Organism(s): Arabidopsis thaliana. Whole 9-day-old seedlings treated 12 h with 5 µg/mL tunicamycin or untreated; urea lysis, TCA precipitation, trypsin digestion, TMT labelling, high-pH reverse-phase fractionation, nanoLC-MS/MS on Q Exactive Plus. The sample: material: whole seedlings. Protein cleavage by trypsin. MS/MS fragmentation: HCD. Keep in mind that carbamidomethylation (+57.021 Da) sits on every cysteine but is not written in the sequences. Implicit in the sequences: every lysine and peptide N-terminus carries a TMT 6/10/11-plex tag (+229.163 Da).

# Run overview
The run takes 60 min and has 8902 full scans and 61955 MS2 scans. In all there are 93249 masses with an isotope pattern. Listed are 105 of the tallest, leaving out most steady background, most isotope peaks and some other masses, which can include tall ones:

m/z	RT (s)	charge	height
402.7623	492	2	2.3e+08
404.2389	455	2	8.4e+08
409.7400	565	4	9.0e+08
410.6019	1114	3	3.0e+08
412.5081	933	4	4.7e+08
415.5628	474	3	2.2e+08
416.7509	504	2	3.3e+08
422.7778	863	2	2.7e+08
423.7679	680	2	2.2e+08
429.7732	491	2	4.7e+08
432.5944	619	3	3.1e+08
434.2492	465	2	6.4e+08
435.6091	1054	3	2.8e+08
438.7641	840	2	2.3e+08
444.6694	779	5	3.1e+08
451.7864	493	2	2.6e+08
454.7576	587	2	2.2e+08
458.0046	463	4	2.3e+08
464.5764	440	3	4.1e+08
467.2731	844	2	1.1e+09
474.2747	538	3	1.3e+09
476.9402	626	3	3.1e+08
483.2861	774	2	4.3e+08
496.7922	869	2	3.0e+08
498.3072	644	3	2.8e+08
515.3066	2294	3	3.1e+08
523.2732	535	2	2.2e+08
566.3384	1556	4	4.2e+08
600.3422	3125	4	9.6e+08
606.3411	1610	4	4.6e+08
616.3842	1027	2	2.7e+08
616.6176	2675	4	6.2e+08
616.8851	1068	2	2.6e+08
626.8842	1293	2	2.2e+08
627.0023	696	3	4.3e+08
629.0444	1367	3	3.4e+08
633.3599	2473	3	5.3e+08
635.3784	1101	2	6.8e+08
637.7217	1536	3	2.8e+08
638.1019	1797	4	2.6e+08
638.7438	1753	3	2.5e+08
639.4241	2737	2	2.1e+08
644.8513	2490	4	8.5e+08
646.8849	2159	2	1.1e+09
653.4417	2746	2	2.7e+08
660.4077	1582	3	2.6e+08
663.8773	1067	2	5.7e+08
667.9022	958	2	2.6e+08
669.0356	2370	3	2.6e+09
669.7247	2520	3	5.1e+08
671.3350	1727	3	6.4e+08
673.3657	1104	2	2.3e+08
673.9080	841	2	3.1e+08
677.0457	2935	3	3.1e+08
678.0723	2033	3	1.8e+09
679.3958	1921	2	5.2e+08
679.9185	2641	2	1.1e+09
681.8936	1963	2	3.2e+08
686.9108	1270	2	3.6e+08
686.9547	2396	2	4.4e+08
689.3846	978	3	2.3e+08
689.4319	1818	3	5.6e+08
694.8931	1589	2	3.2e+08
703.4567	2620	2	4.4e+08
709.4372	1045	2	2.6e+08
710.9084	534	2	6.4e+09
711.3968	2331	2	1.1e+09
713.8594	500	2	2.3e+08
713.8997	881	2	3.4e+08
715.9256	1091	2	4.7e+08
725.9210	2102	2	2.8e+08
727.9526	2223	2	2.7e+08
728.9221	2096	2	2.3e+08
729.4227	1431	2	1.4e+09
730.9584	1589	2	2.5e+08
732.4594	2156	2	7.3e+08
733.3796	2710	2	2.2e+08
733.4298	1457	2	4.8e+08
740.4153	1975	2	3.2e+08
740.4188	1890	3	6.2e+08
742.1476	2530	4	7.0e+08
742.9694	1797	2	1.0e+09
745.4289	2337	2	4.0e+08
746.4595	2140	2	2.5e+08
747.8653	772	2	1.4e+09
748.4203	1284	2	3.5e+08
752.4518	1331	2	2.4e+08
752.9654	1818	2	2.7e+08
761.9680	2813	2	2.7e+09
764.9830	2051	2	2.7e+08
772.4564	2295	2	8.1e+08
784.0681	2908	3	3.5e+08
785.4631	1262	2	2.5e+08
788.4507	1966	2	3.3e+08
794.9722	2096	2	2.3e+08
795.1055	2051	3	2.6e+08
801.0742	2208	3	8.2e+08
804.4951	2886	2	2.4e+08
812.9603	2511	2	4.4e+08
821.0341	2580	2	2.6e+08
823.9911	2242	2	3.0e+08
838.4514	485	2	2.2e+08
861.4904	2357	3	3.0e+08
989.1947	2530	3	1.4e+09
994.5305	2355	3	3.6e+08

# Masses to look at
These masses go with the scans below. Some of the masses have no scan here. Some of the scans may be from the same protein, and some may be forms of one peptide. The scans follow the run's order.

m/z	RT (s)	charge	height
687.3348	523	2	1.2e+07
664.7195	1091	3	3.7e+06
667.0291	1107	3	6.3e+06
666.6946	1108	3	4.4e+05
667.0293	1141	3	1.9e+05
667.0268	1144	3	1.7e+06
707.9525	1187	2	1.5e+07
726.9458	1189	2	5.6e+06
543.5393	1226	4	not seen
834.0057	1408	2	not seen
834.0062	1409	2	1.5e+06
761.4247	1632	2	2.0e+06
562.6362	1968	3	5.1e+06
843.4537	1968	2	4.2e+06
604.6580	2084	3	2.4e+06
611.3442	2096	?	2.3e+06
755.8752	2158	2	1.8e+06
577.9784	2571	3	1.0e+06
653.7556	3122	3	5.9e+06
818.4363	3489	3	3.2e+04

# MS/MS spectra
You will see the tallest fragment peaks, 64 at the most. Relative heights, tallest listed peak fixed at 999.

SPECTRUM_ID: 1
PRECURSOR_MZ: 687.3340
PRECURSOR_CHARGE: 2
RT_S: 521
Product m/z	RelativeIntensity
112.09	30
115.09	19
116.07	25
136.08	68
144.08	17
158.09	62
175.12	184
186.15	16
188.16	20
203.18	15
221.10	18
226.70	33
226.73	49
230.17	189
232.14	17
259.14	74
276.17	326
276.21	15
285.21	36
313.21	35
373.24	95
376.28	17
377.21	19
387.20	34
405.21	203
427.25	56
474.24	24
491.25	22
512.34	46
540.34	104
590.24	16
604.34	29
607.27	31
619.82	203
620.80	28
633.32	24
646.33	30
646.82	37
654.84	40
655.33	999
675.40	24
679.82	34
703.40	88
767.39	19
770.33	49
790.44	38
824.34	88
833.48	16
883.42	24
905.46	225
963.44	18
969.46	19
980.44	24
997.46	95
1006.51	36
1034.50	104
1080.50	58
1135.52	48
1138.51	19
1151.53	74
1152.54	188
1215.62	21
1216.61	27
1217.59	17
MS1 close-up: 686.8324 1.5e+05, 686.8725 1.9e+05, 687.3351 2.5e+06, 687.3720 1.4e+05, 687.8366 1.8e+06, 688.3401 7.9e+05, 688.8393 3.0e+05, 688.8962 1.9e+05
Best match: M[+15.9949]NLYSDETR, probability 0.90
Source protein: Leucine--tRNA ligase, cytoplasmic (At1g09620, F4I116)
Fragment ions: y1 = 175.12 | y2 = 276.17 | y3 = 405.21 | y5 = 607.27 | y6 = 770.33 | y7 = 883.42 | y8 = 997.46 | b1 = 377.21 | b2 = 491.25 | b3 = 604.34 | b4 = 767.39 | b6 = 969.46 | y1-NH3 = 158.09 | y2-NH3 = 259.14 | y3-H2O = 387.20 | y5-NH3 = 590.24 | y8-NH3 = 980.44 | b2-CH4SO = 427.25 | b3-CH4SO = 540.34 | b4-CH4SO = 703.40 | b5-CH4SO = 790.44 | b6-CH4SO = 905.46 | b7-CH4SO = 1034.50 | b7-H2O = 1080.50 | precursor-CH4SO(2+) = 655.33 | imm R-NH3 = 112.09 | imm Y = 136.08 | whole tag = 230.17

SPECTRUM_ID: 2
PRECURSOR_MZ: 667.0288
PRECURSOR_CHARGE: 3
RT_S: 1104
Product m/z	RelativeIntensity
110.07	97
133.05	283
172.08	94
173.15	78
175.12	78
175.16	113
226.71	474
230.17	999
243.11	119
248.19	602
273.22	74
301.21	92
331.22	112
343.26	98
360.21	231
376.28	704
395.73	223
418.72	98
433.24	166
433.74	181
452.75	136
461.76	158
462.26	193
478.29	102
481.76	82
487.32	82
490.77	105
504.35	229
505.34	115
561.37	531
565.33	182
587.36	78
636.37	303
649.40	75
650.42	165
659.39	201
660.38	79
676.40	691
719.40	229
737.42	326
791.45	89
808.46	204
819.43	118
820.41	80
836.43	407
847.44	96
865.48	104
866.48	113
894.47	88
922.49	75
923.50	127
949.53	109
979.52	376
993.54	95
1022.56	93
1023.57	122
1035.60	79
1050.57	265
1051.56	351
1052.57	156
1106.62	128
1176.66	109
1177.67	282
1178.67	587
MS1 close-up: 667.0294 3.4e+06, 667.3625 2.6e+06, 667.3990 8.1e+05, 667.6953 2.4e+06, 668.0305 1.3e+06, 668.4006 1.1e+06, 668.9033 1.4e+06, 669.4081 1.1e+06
Best match: TFSATAGGGALCN[+0.9840]GQK, probability 0.99
Source protein: Phosphatase IMPL1, chloroplastic (IMPL1, Q94F00)
Fragment ions: y1 = 376.28 | y2 = 504.35 | y3 = 561.37 | y4 = 676.40 | y5 = 836.43 | y5(2+) = 418.72 | y6 = 949.53 | b1 = 331.22 | b2 = 478.29 | b3 = 565.33 | b4 = 636.37 | b5 = 737.42 | b6 = 808.46 | b7 = 865.48 | b8 = 922.49 | b9 = 979.52 | b10 = 1050.57 | y2-NH3 = 487.32 | b5-H2O = 719.40 | a10 = 1022.56 | internal GGG = 172.08 | internal AGGG = 243.11 | imm C(cam) = 133.05 | whole tag = 230.17 | y2 iso1 = 505.34 | b7 iso1 = 866.48

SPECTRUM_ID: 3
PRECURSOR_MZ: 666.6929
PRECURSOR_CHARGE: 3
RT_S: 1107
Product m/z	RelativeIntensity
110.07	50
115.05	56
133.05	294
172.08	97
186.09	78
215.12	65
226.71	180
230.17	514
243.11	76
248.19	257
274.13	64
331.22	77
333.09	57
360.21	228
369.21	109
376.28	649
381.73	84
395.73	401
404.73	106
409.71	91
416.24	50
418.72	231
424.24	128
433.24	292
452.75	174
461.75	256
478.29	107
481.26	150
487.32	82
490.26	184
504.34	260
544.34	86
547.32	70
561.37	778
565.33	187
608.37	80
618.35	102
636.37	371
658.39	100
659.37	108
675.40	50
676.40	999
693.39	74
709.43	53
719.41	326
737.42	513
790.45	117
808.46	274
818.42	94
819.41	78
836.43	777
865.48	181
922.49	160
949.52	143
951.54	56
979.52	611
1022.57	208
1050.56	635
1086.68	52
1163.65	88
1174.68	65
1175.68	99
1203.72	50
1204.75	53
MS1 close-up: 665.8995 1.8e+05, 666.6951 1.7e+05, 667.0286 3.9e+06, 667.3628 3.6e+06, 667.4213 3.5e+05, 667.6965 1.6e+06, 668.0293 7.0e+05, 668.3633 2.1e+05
Against scan 2, this peptide measures about 1.01 Da lighter. Shared peaks include scan 2's b6, b7, b8, b9, b10, y1, y2 and y3.
Best match: TFSATAGGGALCNGQK, probability 0.99
Source protein: Phosphatase IMPL1, chloroplastic (IMPL1, Q94F00)
Fragment ions: y1 = 376.28 | y2 = 504.34 | y3 = 561.37 | b1 = 331.22 | b2 = 478.29 | b3 = 565.33 | b4 = 636.37 | b5 = 737.42 | b6 = 808.46 | b7 = 865.48 | b8 = 922.49 | b9 = 979.52 | b10 = 1050.56 | b11 = 1163.65 | y2-NH3 = 487.32 | y3-NH3 = 544.34 | y4-NH3 = 658.39 | y5-NH3 = 818.42 | y5-NH3(2+) = 409.71 | b3-H2O = 547.32 | b4-H2O = 618.35 | b5-H2O = 719.41 | b6-H2O = 790.45 | a4 = 608.37 | a5 = 709.43 | a9 = 951.54 | a10 = 1022.57 | internal GG = 115.05 | internal NG = 172.08 | internal GQ = 186.09 | internal AGGG = 243.11 | internal LC = 274.13 | imm C(cam) = 133.05 | whole tag = 230.17

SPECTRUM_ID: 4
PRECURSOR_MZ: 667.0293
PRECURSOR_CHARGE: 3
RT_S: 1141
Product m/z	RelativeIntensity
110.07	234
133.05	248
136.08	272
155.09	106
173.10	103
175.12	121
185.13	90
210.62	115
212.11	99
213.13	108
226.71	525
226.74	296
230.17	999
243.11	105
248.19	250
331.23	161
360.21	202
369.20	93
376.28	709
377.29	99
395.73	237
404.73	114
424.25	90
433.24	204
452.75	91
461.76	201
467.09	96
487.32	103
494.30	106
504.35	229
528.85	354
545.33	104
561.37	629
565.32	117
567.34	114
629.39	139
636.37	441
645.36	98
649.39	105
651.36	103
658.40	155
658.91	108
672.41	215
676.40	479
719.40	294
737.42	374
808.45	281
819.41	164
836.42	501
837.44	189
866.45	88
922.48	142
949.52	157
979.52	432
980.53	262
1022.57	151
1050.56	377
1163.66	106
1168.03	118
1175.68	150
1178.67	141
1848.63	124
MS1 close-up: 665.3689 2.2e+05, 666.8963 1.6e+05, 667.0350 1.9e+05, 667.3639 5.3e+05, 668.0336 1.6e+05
Same precursor as scan 2. Recurring here: scan 2's b9, b10, y1, y2, y3, y4, y5 and y6.
Best match: TFSATAGGGALCN[+0.9840]GQK, probability 0.99
Source protein: Phosphatase IMPL1, chloroplastic (IMPL1, Q94F00)
Fragment ions: y1 = 376.28 | y2 = 504.35 | y3 = 561.37 | y4 = 676.40 | y5 = 836.42 | y6 = 949.52 | b1 = 331.23 | b3 = 565.32 | b4 = 636.37 | b5 = 737.42 | b6 = 808.45 | b8 = 922.48 | b9 = 979.52 | b10 = 1050.56 | b11 = 1163.66 | y2-NH3 = 487.32 | y5-NH3 = 819.41 | b5-H2O = 719.40 | a10 = 1022.57 | internal AT-H2O = 155.09 | internal AT = 173.10 | internal AL = 185.13 | internal AGGG = 243.11 | imm C(cam) = 133.05 | whole tag = 230.17 | y1 iso1 = 377.29 | b9 iso1 = 980.53

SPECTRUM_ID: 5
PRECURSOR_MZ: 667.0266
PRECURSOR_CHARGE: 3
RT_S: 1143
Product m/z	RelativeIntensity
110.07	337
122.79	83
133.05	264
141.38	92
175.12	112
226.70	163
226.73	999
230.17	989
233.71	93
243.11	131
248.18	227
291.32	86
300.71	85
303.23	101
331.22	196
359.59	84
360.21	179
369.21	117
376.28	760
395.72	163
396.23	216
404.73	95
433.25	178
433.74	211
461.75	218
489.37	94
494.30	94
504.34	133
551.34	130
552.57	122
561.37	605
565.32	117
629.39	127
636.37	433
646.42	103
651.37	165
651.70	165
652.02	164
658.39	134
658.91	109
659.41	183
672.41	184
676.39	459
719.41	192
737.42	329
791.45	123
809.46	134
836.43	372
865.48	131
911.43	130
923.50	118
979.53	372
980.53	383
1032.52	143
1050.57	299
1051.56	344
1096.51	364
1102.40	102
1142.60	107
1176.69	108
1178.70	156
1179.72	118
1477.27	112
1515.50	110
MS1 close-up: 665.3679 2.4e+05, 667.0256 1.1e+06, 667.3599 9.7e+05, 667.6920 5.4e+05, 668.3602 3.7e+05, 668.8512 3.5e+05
The same precursor as scan 2. The peaks in common include scan 2's b7, b9, b10, y1, y2, y3, y4 and y5.
Best match: TFSATAGGGALCN[+0.9840]GQK, probability 0.90
Source protein: Phosphatase IMPL1, chloroplastic (IMPL1, Q94F00)
Fragment ions: y1 = 376.28 | y2 = 504.34 | y3 = 561.37 | y4 = 676.39 | y5 = 836.43 | b1 = 331.22 | b3 = 565.32 | b4 = 636.37 | b5 = 737.42 | b7 = 865.48 | b9 = 979.53 | b10 = 1050.57 | y4-H2O = 658.39 | b5-H2O = 719.41 | a1 = 303.23 | internal AGGG = 243.11 | imm C(cam) = 133.05 | whole tag = 230.17 | b9 iso1 = 980.53 | b10 iso1 = 1051.56

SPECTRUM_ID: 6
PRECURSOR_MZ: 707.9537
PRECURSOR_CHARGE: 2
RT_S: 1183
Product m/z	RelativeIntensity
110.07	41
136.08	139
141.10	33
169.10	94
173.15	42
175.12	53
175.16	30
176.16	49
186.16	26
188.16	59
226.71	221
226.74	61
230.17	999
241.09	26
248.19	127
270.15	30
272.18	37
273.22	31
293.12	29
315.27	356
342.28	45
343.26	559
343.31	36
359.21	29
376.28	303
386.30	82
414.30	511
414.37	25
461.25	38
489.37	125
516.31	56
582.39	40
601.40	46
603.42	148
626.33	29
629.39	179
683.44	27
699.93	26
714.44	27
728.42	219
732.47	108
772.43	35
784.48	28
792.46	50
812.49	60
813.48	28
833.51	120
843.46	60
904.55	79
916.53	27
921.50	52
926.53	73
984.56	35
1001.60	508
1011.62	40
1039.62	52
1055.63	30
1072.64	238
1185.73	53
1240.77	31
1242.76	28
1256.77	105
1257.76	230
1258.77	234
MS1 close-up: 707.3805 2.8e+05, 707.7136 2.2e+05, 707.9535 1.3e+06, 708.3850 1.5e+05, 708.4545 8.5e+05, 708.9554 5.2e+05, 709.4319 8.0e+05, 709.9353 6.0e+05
Best match: IAPATENLK, probability 0.99
Source protein: Phosphatase IMPL1, chloroplastic (IMPL1, Q94F00)
Fragment ions: y1 = 376.28 | y2 = 489.37 | y3 = 603.42 | y4 = 732.47 | y5 = 833.51 | y6 = 904.55 | y7 = 1001.60 | y8 = 1072.64 | b1 = 343.26 | b2 = 414.30 | b4 = 582.39 | b5 = 683.44 | b6 = 812.49 | b7 = 926.53 | b8 = 1039.62 | a1 = 315.27 | a2 = 386.30 | a8 = 1011.62 | internal AP-CO = 141.10 | internal AP = 169.10 | internal PAT = 270.15 | internal PATENL = 626.33 | whole tag = 230.17 | b6 iso1 = 813.48

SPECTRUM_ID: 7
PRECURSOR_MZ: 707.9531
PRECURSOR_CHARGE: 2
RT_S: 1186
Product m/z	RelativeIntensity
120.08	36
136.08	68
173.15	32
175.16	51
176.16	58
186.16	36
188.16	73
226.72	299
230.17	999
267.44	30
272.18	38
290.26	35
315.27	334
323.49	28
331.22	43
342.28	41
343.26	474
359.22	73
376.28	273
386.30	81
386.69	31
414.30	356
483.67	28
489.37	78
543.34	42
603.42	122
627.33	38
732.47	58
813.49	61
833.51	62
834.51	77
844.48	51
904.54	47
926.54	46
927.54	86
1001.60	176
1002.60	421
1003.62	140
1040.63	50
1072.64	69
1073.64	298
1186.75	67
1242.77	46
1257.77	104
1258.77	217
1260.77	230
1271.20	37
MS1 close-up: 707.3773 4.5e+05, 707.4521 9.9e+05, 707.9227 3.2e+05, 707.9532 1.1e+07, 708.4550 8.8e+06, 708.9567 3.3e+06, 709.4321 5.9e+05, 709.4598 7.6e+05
Same precursor as scan 6 and at about the same time. Recurring here: scan 6's y1, y2, y3, y4, y5, y6, y7 and y8.
Best match: IAPATENLK, probability 0.99
Source protein: Phosphatase IMPL1, chloroplastic (IMPL1, Q94F00)
Fragment ions: y1 = 376.28 | y2 = 489.37 | y3 = 603.42 | y4 = 732.47 | y5 = 833.51 | y6 = 904.54 | y7 = 1001.60 | y8 = 1072.64 | b1 = 343.26 | b2 = 414.30 | b7 = 926.54 | a1 = 315.27 | a2 = 386.30 | whole tag = 230.17

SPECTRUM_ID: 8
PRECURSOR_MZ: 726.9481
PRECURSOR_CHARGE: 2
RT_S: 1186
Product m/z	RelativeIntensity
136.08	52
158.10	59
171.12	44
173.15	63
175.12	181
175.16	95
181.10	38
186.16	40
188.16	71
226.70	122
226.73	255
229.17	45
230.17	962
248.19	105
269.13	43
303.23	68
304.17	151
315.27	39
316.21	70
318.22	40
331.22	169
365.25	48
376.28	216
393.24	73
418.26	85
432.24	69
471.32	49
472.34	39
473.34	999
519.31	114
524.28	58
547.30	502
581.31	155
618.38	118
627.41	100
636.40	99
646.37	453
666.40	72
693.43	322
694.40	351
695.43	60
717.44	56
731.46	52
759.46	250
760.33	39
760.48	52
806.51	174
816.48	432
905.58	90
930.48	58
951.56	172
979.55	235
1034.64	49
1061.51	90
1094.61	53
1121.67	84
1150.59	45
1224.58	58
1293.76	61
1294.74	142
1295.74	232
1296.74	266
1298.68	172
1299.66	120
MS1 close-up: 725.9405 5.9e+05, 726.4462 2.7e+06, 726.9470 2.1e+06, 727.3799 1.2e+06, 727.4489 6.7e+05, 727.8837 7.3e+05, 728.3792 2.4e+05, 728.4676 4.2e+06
Best match: TSEVIGYPK at M+1, probability 0.99
Source protein: Jacalin-related lectin 9 (JAL9, F4IB95) (or a close relative)
Fragment ions: y1 = 376.28 | y2 = 473.34 | y3 = 636.40 | y4 = 693.43 | y5 = 806.51 | y6 = 905.58 | y8 = 1121.67 | b1 = 331.22 | b2 = 418.26 | b3 = 547.30 | b4 = 646.37 | b5 = 759.46 | b6 = 816.48 | b7 = 979.55 | a1 = 303.23 | a3 = 519.31 | a4 = 618.38 | a5 = 731.46 | a7 = 951.56 | precursor-H2O(2+) = 717.44 | internal IG = 171.12 | imm Y = 136.08 | whole tag = 230.17

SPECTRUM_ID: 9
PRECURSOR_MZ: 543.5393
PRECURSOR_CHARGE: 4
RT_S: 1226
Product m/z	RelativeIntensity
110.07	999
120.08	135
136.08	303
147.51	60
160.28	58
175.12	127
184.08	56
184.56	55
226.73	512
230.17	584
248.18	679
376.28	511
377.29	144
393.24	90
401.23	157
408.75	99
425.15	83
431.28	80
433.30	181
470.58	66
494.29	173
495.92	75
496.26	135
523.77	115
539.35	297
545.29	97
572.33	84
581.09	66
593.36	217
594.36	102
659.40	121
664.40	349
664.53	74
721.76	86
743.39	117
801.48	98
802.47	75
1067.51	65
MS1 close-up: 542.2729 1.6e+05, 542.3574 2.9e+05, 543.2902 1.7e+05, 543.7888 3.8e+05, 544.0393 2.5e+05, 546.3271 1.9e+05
Best match: YTVAHIFHDGDM[+15.9949]YK, probability 0.99
Source protein: Leucine--tRNA ligase, cytoplasmic (At1g09620, F4I116)
Fragment ions: y1 = 376.28 | y2 = 539.35 | b1 = 393.24 | b2 = 494.29 | b3 = 593.36 | b4 = 664.40 | b5 = 801.48 | b5(2+) = 401.23 | b11(2+) = 743.39 | b11(3+) = 495.92 | internal HDGD = 425.15 | imm H = 110.07 | imm F = 120.08 | imm Y = 136.08 | whole tag = 230.17 | y1 iso1 = 377.29 | b3 iso1 = 594.36

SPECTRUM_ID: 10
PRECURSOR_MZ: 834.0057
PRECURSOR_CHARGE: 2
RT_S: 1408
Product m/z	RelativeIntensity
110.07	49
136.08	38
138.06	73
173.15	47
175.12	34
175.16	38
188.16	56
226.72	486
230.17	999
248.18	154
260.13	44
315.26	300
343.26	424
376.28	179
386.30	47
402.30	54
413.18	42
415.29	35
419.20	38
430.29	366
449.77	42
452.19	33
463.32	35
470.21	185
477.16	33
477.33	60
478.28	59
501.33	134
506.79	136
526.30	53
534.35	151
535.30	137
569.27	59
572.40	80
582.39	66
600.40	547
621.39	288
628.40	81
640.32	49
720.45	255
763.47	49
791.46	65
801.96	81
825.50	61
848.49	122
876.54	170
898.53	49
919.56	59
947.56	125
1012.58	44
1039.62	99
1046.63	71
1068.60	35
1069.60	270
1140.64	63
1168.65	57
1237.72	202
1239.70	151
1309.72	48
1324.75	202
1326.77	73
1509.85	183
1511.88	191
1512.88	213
Best match: ISPTYGVVSGTK, probability 0.99
Source protein: Jacalin-related lectin 9 (JAL9, F4IB95)
Fragment ions: y1 = 376.28 | y2 = 477.33 | y3 = 534.35 | y4 = 621.39 | y5 = 720.45 | y7 = 876.54 | y8 = 1039.62 | y10 = 1237.72 | y11 = 1324.75 | b1 = 343.26 | b2 = 430.29 | b4 = 628.40 | b5 = 791.46 | b6 = 848.49 | b7 = 947.56 | b8 = 1046.63 | a1 = 315.26 | a2 = 402.30 | a4 = 600.40 | a5 = 763.47 | a7 = 919.56 | precursor-NH3(2+) = 825.50 | internal PTYG = 419.20 | imm Y = 136.08 | whole tag = 230.17

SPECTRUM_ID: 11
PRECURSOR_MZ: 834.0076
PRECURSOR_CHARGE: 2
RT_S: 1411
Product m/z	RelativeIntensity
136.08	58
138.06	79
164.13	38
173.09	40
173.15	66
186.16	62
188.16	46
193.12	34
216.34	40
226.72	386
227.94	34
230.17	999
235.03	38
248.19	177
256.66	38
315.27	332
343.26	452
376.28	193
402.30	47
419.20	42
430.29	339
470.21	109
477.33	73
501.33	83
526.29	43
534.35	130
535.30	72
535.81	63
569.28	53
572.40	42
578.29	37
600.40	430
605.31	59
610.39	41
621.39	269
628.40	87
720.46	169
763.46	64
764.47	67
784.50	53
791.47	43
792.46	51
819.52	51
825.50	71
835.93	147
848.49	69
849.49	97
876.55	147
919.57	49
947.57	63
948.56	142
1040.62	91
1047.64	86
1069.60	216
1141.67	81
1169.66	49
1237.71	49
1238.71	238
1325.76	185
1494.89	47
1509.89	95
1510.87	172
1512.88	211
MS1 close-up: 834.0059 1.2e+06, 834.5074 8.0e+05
Same precursor as scan 10 and at about the same time. Recurring here: that scan's b7, y1, y2, y3, y4, y5, y7 and y10.
Best match: ISPTYGVVSGTK, probability 0.99
Source protein: Jacalin-related lectin 9 (JAL9, F4IB95)
Fragment ions: y1 = 376.28 | y2 = 477.33 | y3 = 534.35 | y4 = 621.39 | y5 = 720.46 | y6 = 819.52 | y7 = 876.55 | y10 = 1237.71 | b1 = 343.26 | b2 = 430.29 | b4 = 628.40 | b5 = 791.47 | b6 = 848.49 | b7 = 947.57 | b4-H2O = 610.39 | a1 = 315.27 | a2 = 402.30 | a4 = 600.40 | a5 = 763.46 | a7 = 919.57 | precursor-NH3(2+) = 825.50 | internal PTYG = 419.20 | imm Y = 136.08 | whole tag = 230.17

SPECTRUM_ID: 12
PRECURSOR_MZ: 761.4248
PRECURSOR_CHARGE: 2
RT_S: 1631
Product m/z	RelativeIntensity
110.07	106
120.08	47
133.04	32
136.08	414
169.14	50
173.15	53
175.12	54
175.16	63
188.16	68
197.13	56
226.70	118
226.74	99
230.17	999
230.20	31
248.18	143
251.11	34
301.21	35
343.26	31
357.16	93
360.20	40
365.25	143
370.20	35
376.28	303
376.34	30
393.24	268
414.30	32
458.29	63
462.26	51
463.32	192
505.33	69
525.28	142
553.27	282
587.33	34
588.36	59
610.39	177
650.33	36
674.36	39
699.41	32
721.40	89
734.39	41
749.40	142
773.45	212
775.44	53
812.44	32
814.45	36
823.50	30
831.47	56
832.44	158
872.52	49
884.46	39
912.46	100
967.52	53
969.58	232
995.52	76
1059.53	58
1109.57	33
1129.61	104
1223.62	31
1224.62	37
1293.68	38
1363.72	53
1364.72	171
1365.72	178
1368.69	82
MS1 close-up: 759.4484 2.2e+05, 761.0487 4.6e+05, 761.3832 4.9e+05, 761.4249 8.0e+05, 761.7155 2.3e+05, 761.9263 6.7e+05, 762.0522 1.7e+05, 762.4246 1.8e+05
Best match: YCPVYFSK, probability 0.99
Source protein: Protein TIC 22, chloroplastic (TIC22, Q9SZB2)
Fragment ions: y1 = 376.28 | y2 = 463.32 | y3 = 610.39 | y4 = 773.45 | y5 = 872.52 | y6 = 969.58 | y7 = 1129.61 | b1 = 393.24 | b2 = 553.27 | b3 = 650.33 | b4 = 749.40 | b5 = 912.46 | b6 = 1059.53 | a1 = 365.25 | a2 = 525.28 | a4 = 721.40 | a5 = 884.46 | internal PV-CO = 169.14 | internal PV = 197.13 | internal CPV = 357.16 | internal PVY = 360.20 | imm F = 120.08 | imm C(cam) = 133.04 | imm Y = 136.08 | whole tag = 230.17
Another precursor seems to contribute: LDESTGYIDYDQM[+15.9949]EK (3+, m/z 761.05): b2 = 458.29 | y2 = 505.33 | b3 = 587.33 | b4 = 674.36 | b6 = 832.44 | b9 = 1223.62

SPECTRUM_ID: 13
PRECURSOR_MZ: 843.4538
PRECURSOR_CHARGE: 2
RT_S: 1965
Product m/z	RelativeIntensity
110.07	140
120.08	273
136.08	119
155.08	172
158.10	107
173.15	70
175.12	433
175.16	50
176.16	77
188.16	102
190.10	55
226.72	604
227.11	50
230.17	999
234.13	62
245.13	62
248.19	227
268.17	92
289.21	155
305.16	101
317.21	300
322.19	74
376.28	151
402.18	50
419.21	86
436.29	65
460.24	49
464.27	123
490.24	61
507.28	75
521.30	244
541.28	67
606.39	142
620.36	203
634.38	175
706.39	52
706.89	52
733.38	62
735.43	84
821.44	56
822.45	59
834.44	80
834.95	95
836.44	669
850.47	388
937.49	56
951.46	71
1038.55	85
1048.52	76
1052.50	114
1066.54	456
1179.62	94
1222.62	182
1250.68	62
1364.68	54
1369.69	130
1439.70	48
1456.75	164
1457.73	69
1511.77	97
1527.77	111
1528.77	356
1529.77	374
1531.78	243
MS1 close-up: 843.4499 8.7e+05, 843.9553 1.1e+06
Best match: SFGLTDSEIANFR, probability 0.99
Source protein: Leucine--tRNA ligase, cytoplasmic (At1g09620, F4I116)
Fragment ions: y1 = 175.12 | y2 = 322.19 | y4 = 507.28 | y5 = 620.36 | y7 = 836.44 | y8 = 951.46 | y9 = 1052.50 | y11 = 1222.62 | y12 = 1369.69 | b1 = 317.21 | b2 = 464.27 | b3 = 521.30 | b4 = 634.38 | b5 = 735.43 | b6 = 850.47 | b7 = 937.49 | b8 = 1066.54 | b9 = 1179.62 | b10 = 1250.68 | b11 = 1364.68 | b12 = 1511.77 | y1-NH3 = 158.10 | y2-NH3 = 305.16 | y3-NH3 = 419.21 | y4-NH3 = 490.24 | b8-H2O = 1048.52 | a1 = 289.21 | a2 = 436.29 | a4 = 606.39 | a8 = 1038.55 | precursor-H2O(2+) = 834.44 | precursor-NH3(2+) = 834.95 | imm F = 120.08 | whole tag = 230.17

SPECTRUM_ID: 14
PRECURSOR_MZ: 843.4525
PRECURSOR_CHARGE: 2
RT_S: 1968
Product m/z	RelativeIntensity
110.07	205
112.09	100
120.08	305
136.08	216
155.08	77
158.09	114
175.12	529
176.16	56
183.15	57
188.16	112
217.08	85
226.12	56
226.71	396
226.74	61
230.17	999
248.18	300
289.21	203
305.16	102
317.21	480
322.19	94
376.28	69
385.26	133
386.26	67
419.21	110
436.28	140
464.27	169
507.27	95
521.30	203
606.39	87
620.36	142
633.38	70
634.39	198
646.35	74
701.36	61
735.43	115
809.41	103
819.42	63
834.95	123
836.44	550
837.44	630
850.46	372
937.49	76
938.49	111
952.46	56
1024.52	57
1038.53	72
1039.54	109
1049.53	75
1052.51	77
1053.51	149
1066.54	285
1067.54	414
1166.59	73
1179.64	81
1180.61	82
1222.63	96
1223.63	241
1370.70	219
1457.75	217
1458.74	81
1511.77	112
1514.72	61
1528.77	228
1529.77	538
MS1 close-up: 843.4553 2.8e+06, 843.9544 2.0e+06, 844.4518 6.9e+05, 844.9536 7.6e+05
The same precursor as scan 13 and at about the same time. Recurring here: scan 13's b12, y1, y2, y4, y5, y7, y9 and y11.
Best match: SFGLTDSEIANFR, probability 0.99
Source protein: Leucine--tRNA ligase, cytoplasmic (At1g09620, F4I116)
Fragment ions: y1 = 175.12 | y2 = 322.19 | y4 = 507.27 | y5 = 620.36 | y7 = 836.44 | y9 = 1052.51 | y11 = 1222.63 | b1 = 317.21 | b2 = 464.27 | b3 = 521.30 | b4 = 634.39 | b5 = 735.43 | b6 = 850.46 | b7 = 937.49 | b8 = 1066.54 | b9 = 1179.64 | b12 = 1511.77 | y1-NH3 = 158.09 | y2-NH3 = 305.16 | y3-NH3 = 419.21 | y7-NH3 = 819.42 | a1 = 289.21 | a2 = 436.28 | a4 = 606.39 | a8 = 1038.53 | precursor-NH3(2+) = 834.95 | internal TD = 217.08 | imm R-NH3 = 112.09 | imm F = 120.08 | whole tag = 230.17

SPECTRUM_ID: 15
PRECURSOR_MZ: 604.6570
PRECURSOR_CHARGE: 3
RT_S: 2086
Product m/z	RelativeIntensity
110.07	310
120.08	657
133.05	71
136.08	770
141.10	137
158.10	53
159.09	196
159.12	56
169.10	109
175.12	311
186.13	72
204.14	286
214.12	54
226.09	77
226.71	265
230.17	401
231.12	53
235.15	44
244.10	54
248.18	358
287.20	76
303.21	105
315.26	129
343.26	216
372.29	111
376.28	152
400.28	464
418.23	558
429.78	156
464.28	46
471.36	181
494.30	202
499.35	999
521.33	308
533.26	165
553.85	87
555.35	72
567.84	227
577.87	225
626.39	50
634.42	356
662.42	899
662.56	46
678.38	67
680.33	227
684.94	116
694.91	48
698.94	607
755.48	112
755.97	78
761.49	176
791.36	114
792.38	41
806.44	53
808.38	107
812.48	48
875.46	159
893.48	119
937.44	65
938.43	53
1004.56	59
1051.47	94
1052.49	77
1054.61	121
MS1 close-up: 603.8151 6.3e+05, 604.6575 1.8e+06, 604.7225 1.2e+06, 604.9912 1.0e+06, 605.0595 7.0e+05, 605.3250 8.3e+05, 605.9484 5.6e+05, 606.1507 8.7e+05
Best match: GLVYVNEQFDGWR, probability 0.99
Source protein: Leucine--tRNA ligase, cytoplasmic (At1g09620, F4I116)
Fragment ions: y1 = 175.12 | y3 = 418.23 | y4 = 533.26 | y5 = 680.33 | y6 = 808.38 | y8 = 1051.47 | b1 = 287.20 | b2 = 400.28 | b3 = 499.35 | b4 = 662.42 | b5 = 761.49 | y1-NH3 = 158.10 | y6-NH3 = 791.36 | a2 = 372.29 | a3 = 471.36 | a4 = 634.42 | internal VN-CO = 186.13 | internal VN = 214.12 | internal NE-H2O = 226.09 | internal NE = 244.10 | imm F = 120.08 | imm Y = 136.08 | imm W = 159.09 | whole tag = 230.17 | y8 iso1 = 1052.49

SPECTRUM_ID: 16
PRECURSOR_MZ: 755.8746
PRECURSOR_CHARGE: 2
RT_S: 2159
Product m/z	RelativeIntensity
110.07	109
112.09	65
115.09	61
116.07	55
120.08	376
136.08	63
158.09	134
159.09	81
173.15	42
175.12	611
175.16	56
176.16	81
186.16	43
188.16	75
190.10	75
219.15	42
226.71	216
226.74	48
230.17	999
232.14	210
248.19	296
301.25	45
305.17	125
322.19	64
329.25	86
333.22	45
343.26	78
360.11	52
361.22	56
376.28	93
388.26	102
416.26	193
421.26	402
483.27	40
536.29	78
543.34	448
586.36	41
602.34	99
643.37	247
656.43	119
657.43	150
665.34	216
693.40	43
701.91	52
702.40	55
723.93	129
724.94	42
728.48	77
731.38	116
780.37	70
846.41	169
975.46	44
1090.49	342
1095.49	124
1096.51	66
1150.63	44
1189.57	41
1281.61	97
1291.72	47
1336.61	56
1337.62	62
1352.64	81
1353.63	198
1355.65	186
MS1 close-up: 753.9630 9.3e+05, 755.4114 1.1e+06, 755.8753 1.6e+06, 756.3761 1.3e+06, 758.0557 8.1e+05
Best match: WWEDEDVFR, probability 0.99
Source protein: Leucine--tRNA ligase, cytoplasmic (At1g09620, F4I116)
Fragment ions: y1 = 175.12 | y2 = 322.19 | y3 = 421.26 | y4 = 536.29 | y5 = 665.34 | y6 = 780.37 | y8 = 1095.49 | b1 = 416.26 | b2 = 602.34 | b3 = 731.38 | b4 = 846.41 | b5 = 975.46 | b6 = 1090.49 | b7 = 1189.57 | b8 = 1336.61 | y1-NH3 = 158.09 | y2-NH3 = 305.17 | a1 = 388.26 | internal DED = 360.11 | imm R-NH3 = 112.09 | imm F = 120.08 | imm W = 159.09 | whole tag = 230.17 | b8 iso1 = 1337.62

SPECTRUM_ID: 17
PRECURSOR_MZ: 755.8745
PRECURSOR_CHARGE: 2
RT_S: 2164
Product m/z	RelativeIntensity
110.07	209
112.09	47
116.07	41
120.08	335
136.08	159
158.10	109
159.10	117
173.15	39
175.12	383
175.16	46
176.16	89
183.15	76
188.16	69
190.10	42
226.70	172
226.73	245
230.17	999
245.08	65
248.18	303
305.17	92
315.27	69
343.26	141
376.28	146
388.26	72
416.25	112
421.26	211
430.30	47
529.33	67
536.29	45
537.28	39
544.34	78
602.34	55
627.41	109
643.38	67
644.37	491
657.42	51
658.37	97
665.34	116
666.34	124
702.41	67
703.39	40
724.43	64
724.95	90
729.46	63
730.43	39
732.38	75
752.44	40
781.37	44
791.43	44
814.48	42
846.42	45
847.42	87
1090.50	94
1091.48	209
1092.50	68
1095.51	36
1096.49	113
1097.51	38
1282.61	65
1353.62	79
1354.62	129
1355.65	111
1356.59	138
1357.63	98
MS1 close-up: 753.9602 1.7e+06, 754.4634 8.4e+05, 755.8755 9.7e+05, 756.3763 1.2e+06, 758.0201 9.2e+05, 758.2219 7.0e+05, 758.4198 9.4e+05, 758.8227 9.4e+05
Same precursor as scan 16 and at about the same time. Shared peaks include scan 16's b1, b2, b4, b6, y1, y3, y4 and y5.
Best match: WWEDEDVFR, probability 0.99
Source protein: Leucine--tRNA ligase, cytoplasmic (At1g09620, F4I116)
Fragment ions: y1 = 175.12 | y3 = 421.26 | y4 = 536.29 | y5 = 665.34 | y8 = 1095.51 | b1 = 416.25 | b2 = 602.34 | b4 = 846.42 | b6 = 1090.50 | y1-NH3 = 158.10 | y2-NH3 = 305.17 | a1 = 388.26 | a3 = 703.39 | imm R-NH3 = 112.09 | imm F = 120.08 | imm W = 159.10 | whole tag = 230.17

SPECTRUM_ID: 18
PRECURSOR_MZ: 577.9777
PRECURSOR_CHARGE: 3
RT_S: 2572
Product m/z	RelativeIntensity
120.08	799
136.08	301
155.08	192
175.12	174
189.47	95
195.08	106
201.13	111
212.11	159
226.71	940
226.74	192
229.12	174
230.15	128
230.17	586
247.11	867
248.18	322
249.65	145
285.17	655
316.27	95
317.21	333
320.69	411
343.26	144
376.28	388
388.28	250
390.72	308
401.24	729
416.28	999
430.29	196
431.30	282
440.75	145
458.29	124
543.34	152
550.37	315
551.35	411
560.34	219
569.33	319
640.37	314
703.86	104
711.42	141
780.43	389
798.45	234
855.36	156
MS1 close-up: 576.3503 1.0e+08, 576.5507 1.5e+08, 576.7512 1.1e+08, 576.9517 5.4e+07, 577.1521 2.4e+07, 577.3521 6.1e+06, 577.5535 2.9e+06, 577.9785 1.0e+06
Best match: GNPAAASVVEFVGGPM, probability 0.90
Source protein: Phosphatase IMPL1, chloroplastic (IMPL1, Q94F00)
Fragment ions: y2 = 247.11 | b2 = 401.24 | b4 = 569.33 | b5 = 640.37 | b6 = 711.42 | b7 = 798.45 | b7-H2O = 780.43 | internal GGP = 212.11 | imm F = 120.08 | whole tag = 230.17

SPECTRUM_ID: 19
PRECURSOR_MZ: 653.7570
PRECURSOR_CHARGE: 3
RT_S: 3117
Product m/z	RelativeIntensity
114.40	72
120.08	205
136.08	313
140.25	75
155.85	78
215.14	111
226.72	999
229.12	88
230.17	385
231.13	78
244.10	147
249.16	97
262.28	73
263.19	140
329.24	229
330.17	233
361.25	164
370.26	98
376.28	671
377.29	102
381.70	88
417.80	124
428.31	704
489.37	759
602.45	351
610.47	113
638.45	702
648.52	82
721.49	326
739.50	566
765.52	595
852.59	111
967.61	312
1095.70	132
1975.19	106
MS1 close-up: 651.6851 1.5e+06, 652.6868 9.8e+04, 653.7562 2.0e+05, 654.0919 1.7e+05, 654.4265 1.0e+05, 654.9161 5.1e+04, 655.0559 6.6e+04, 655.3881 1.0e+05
Best match: VVPITLDQVYLLK, probability 0.99
Source protein: Protein TIC 22, chloroplastic (TIC22, Q9SZB2)
Fragment ions: y1 = 376.28 | y2 = 489.37 | y3 = 602.45 | y4 = 765.52 | b1 = 329.24 | b2 = 428.31 | b4 = 638.45 | b5 = 739.50 | b6 = 852.59 | b7 = 967.61 | b5-H2O = 721.49 | a4 = 610.47 | internal IT = 215.14 | internal LD = 229.12 | internal DQ = 244.10 | internal TLD = 330.17 | imm Y = 136.08 | whole tag = 230.17 | y1 iso1 = 377.29

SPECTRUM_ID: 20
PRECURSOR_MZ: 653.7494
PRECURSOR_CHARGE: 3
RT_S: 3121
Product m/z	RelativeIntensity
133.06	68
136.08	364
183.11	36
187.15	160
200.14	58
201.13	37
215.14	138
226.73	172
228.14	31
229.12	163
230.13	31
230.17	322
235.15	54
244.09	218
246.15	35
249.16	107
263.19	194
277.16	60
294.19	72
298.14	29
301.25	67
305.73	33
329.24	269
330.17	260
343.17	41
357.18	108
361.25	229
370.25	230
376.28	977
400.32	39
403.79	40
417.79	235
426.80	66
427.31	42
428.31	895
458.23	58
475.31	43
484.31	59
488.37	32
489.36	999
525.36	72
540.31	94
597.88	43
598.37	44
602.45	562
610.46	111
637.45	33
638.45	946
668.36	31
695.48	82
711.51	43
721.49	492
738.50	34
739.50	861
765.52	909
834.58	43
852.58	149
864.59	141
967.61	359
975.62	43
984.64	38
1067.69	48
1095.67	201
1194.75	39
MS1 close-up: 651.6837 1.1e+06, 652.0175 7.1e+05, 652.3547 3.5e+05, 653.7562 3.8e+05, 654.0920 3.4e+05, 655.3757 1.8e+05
The same precursor as scan 19 and at about the same time. Recurring here: that scan's b4, b5, b6, b7, y1, y2, y3 and y4.
Best match: VVPITLDQVYLLK, probability 0.90
Source protein: Protein TIC 22, chloroplastic (TIC22, Q9SZB2)
Fragment ions: y1 = 376.28 | y2 = 489.36 | y3 = 602.45 | y4 = 765.52 | y5 = 864.59 | b1 = 329.24 | b2 = 428.31 | b3 = 525.36 | b4 = 638.45 | b5 = 739.50 | b6 = 852.58 | b7 = 967.61 | b8 = 1095.67 | b9 = 1194.75 | y6-NH3 = 975.62 | b5-H2O = 721.49 | b6-H2O = 834.58 | a1 = 301.25 | a2 = 400.32 | a4 = 610.46 | a5 = 711.51 | a8 = 1067.69 | internal IT-CO = 187.15 | internal QV-CO = 200.14 | internal LD-CO = 201.13 | internal IT = 215.14 | internal QV = 228.14 | internal LD = 229.12 | internal DQ = 244.09 | internal YL-CO = 249.16 | internal YL = 277.16 | internal TLD = 330.17 | internal DQV = 343.17 | internal LDQ = 357.18 | internal TLDQ = 458.23 | internal PITLD = 540.31 | internal PITLDQ = 668.36 | imm Y = 136.08 | whole tag = 230.17 | internal LD iso1 = 230.13

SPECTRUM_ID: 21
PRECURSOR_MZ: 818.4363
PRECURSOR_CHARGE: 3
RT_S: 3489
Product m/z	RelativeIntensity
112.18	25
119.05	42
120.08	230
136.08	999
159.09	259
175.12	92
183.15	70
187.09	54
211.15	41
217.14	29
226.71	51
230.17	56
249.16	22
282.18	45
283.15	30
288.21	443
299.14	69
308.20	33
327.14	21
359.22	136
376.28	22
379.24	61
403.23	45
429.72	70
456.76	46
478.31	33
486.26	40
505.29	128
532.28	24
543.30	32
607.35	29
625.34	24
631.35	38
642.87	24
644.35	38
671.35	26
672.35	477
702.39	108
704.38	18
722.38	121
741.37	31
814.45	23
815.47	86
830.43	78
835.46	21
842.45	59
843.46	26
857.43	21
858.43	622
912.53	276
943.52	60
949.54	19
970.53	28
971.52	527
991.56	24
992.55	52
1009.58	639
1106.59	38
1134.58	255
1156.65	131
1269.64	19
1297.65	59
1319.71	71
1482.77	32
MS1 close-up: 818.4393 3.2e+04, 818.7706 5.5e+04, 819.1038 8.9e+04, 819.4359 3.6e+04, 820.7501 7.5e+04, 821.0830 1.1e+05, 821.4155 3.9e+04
Best match: EPSEWLYYFPPLAVEDLR, probability 0.99
Source protein: Leucine--tRNA ligase, cytoplasmic (At1g09620, F4I116)
Fragment ions: y1 = 175.12 | y2 = 288.21 | y3 = 403.23 | y4 = 532.28 | y5 = 631.35 | y6 = 702.39 | y7 = 815.47 | y8 = 912.53 | y8(2+) = 456.76 | y9 = 1009.58 | y9(2+) = 505.29 | y10 = 1156.65 | y11 = 1319.71 | y12 = 1482.77 | b1 = 359.22 | b3 = 543.30 | b4 = 672.35 | b5 = 858.43 | b6 = 971.52 | b7 = 1134.58 | b8 = 1297.65 | y9-H2O = 991.56 | y9-NH3 = 992.55 | a4 = 644.35 | a5 = 830.43 | a6 = 943.52 | a7 = 1106.59 | a8 = 1269.64 | internal PL-CO = 183.15 | internal PL = 211.15 | internal PLA = 282.18 | internal YY-CO = 299.14 | internal PPL = 308.20 | internal YY = 327.14 | internal PPLA = 379.24 | internal PPLAV = 478.31 | internal PPLAVE = 607.35 | internal PLAVED = 625.34 | imm F = 120.08 | imm Y = 136.08 | imm W = 159.09 | whole tag = 230.17

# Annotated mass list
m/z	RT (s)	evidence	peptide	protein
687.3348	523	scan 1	M[+15.9949]NLYSDETR	At1g09620
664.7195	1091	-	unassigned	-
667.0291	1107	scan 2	TFSATAGGGALCN[+0.9840]GQK	IMPL1
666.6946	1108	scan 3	TFSATAGGGALCNGQK	IMPL1
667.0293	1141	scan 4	TFSATAGGGALCN[+0.9840]GQK	IMPL1
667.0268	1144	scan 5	TFSATAGGGALCN[+0.9840]GQK	IMPL1
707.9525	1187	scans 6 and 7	IAPATENLK	IMPL1
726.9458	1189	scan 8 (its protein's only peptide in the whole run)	TSEVIGYPK at M+1	JAL9 (or a close relative) (rests on one peptide)
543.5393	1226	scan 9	YTVAHIFHDGDM[+15.9949]YK	At1g09620
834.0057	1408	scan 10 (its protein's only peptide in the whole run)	ISPTYGVVSGTK	JAL9 (rests on one peptide)
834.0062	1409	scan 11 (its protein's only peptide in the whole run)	ISPTYGVVSGTK	JAL9 (rests on one peptide)
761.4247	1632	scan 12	YCPVYFSK	TIC22
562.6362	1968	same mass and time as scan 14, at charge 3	SFGLTDSEIANFR	At1g09620
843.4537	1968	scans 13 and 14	SFGLTDSEIANFR	At1g09620
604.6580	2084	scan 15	GLVYVNEQFDGWR	At1g09620
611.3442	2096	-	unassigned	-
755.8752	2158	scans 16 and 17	WWEDEDVFR	At1g09620
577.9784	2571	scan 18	GNPAAASVVEFVGGPM	IMPL1
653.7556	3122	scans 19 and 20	VVPITLDQVYLLK	TIC22
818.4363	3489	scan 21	EPSEWLYYFPPLAVEDLR	At1g09620

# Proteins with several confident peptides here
- Scans 1, 9, 13, 14, 15, 16, 17 and 21: 6 peptides of Leucine--tRNA ligase, cytoplasmic (At1g09620, F4I116). These scans cover residues 24-32, 167-197, 553-561, 607-620 and 941-953 of its 1091 residues.
- Scans 2, 3, 4, 5, 6, 7 and 18: 3 peptides of Phosphatase IMPL1, chloroplastic (IMPL1, Q94F00). These scans cover residues 190-205, 211-226 and 344-352 of its 371 residues.
- Scans 8, 10 and 11: 2 peptides of Jacalin-related lectin 9 (JAL9, F4IB95). These scans cover residues 122-130 and 272-283 of its 314 residues. 1 of the peptides could also come from a close relative.
- Scans 12, 19 and 20: 2 peptides of Protein TIC 22, chloroplastic (TIC22, Q9SZB2). These scans cover residues 136-148 and 198-205 of its 268 residues.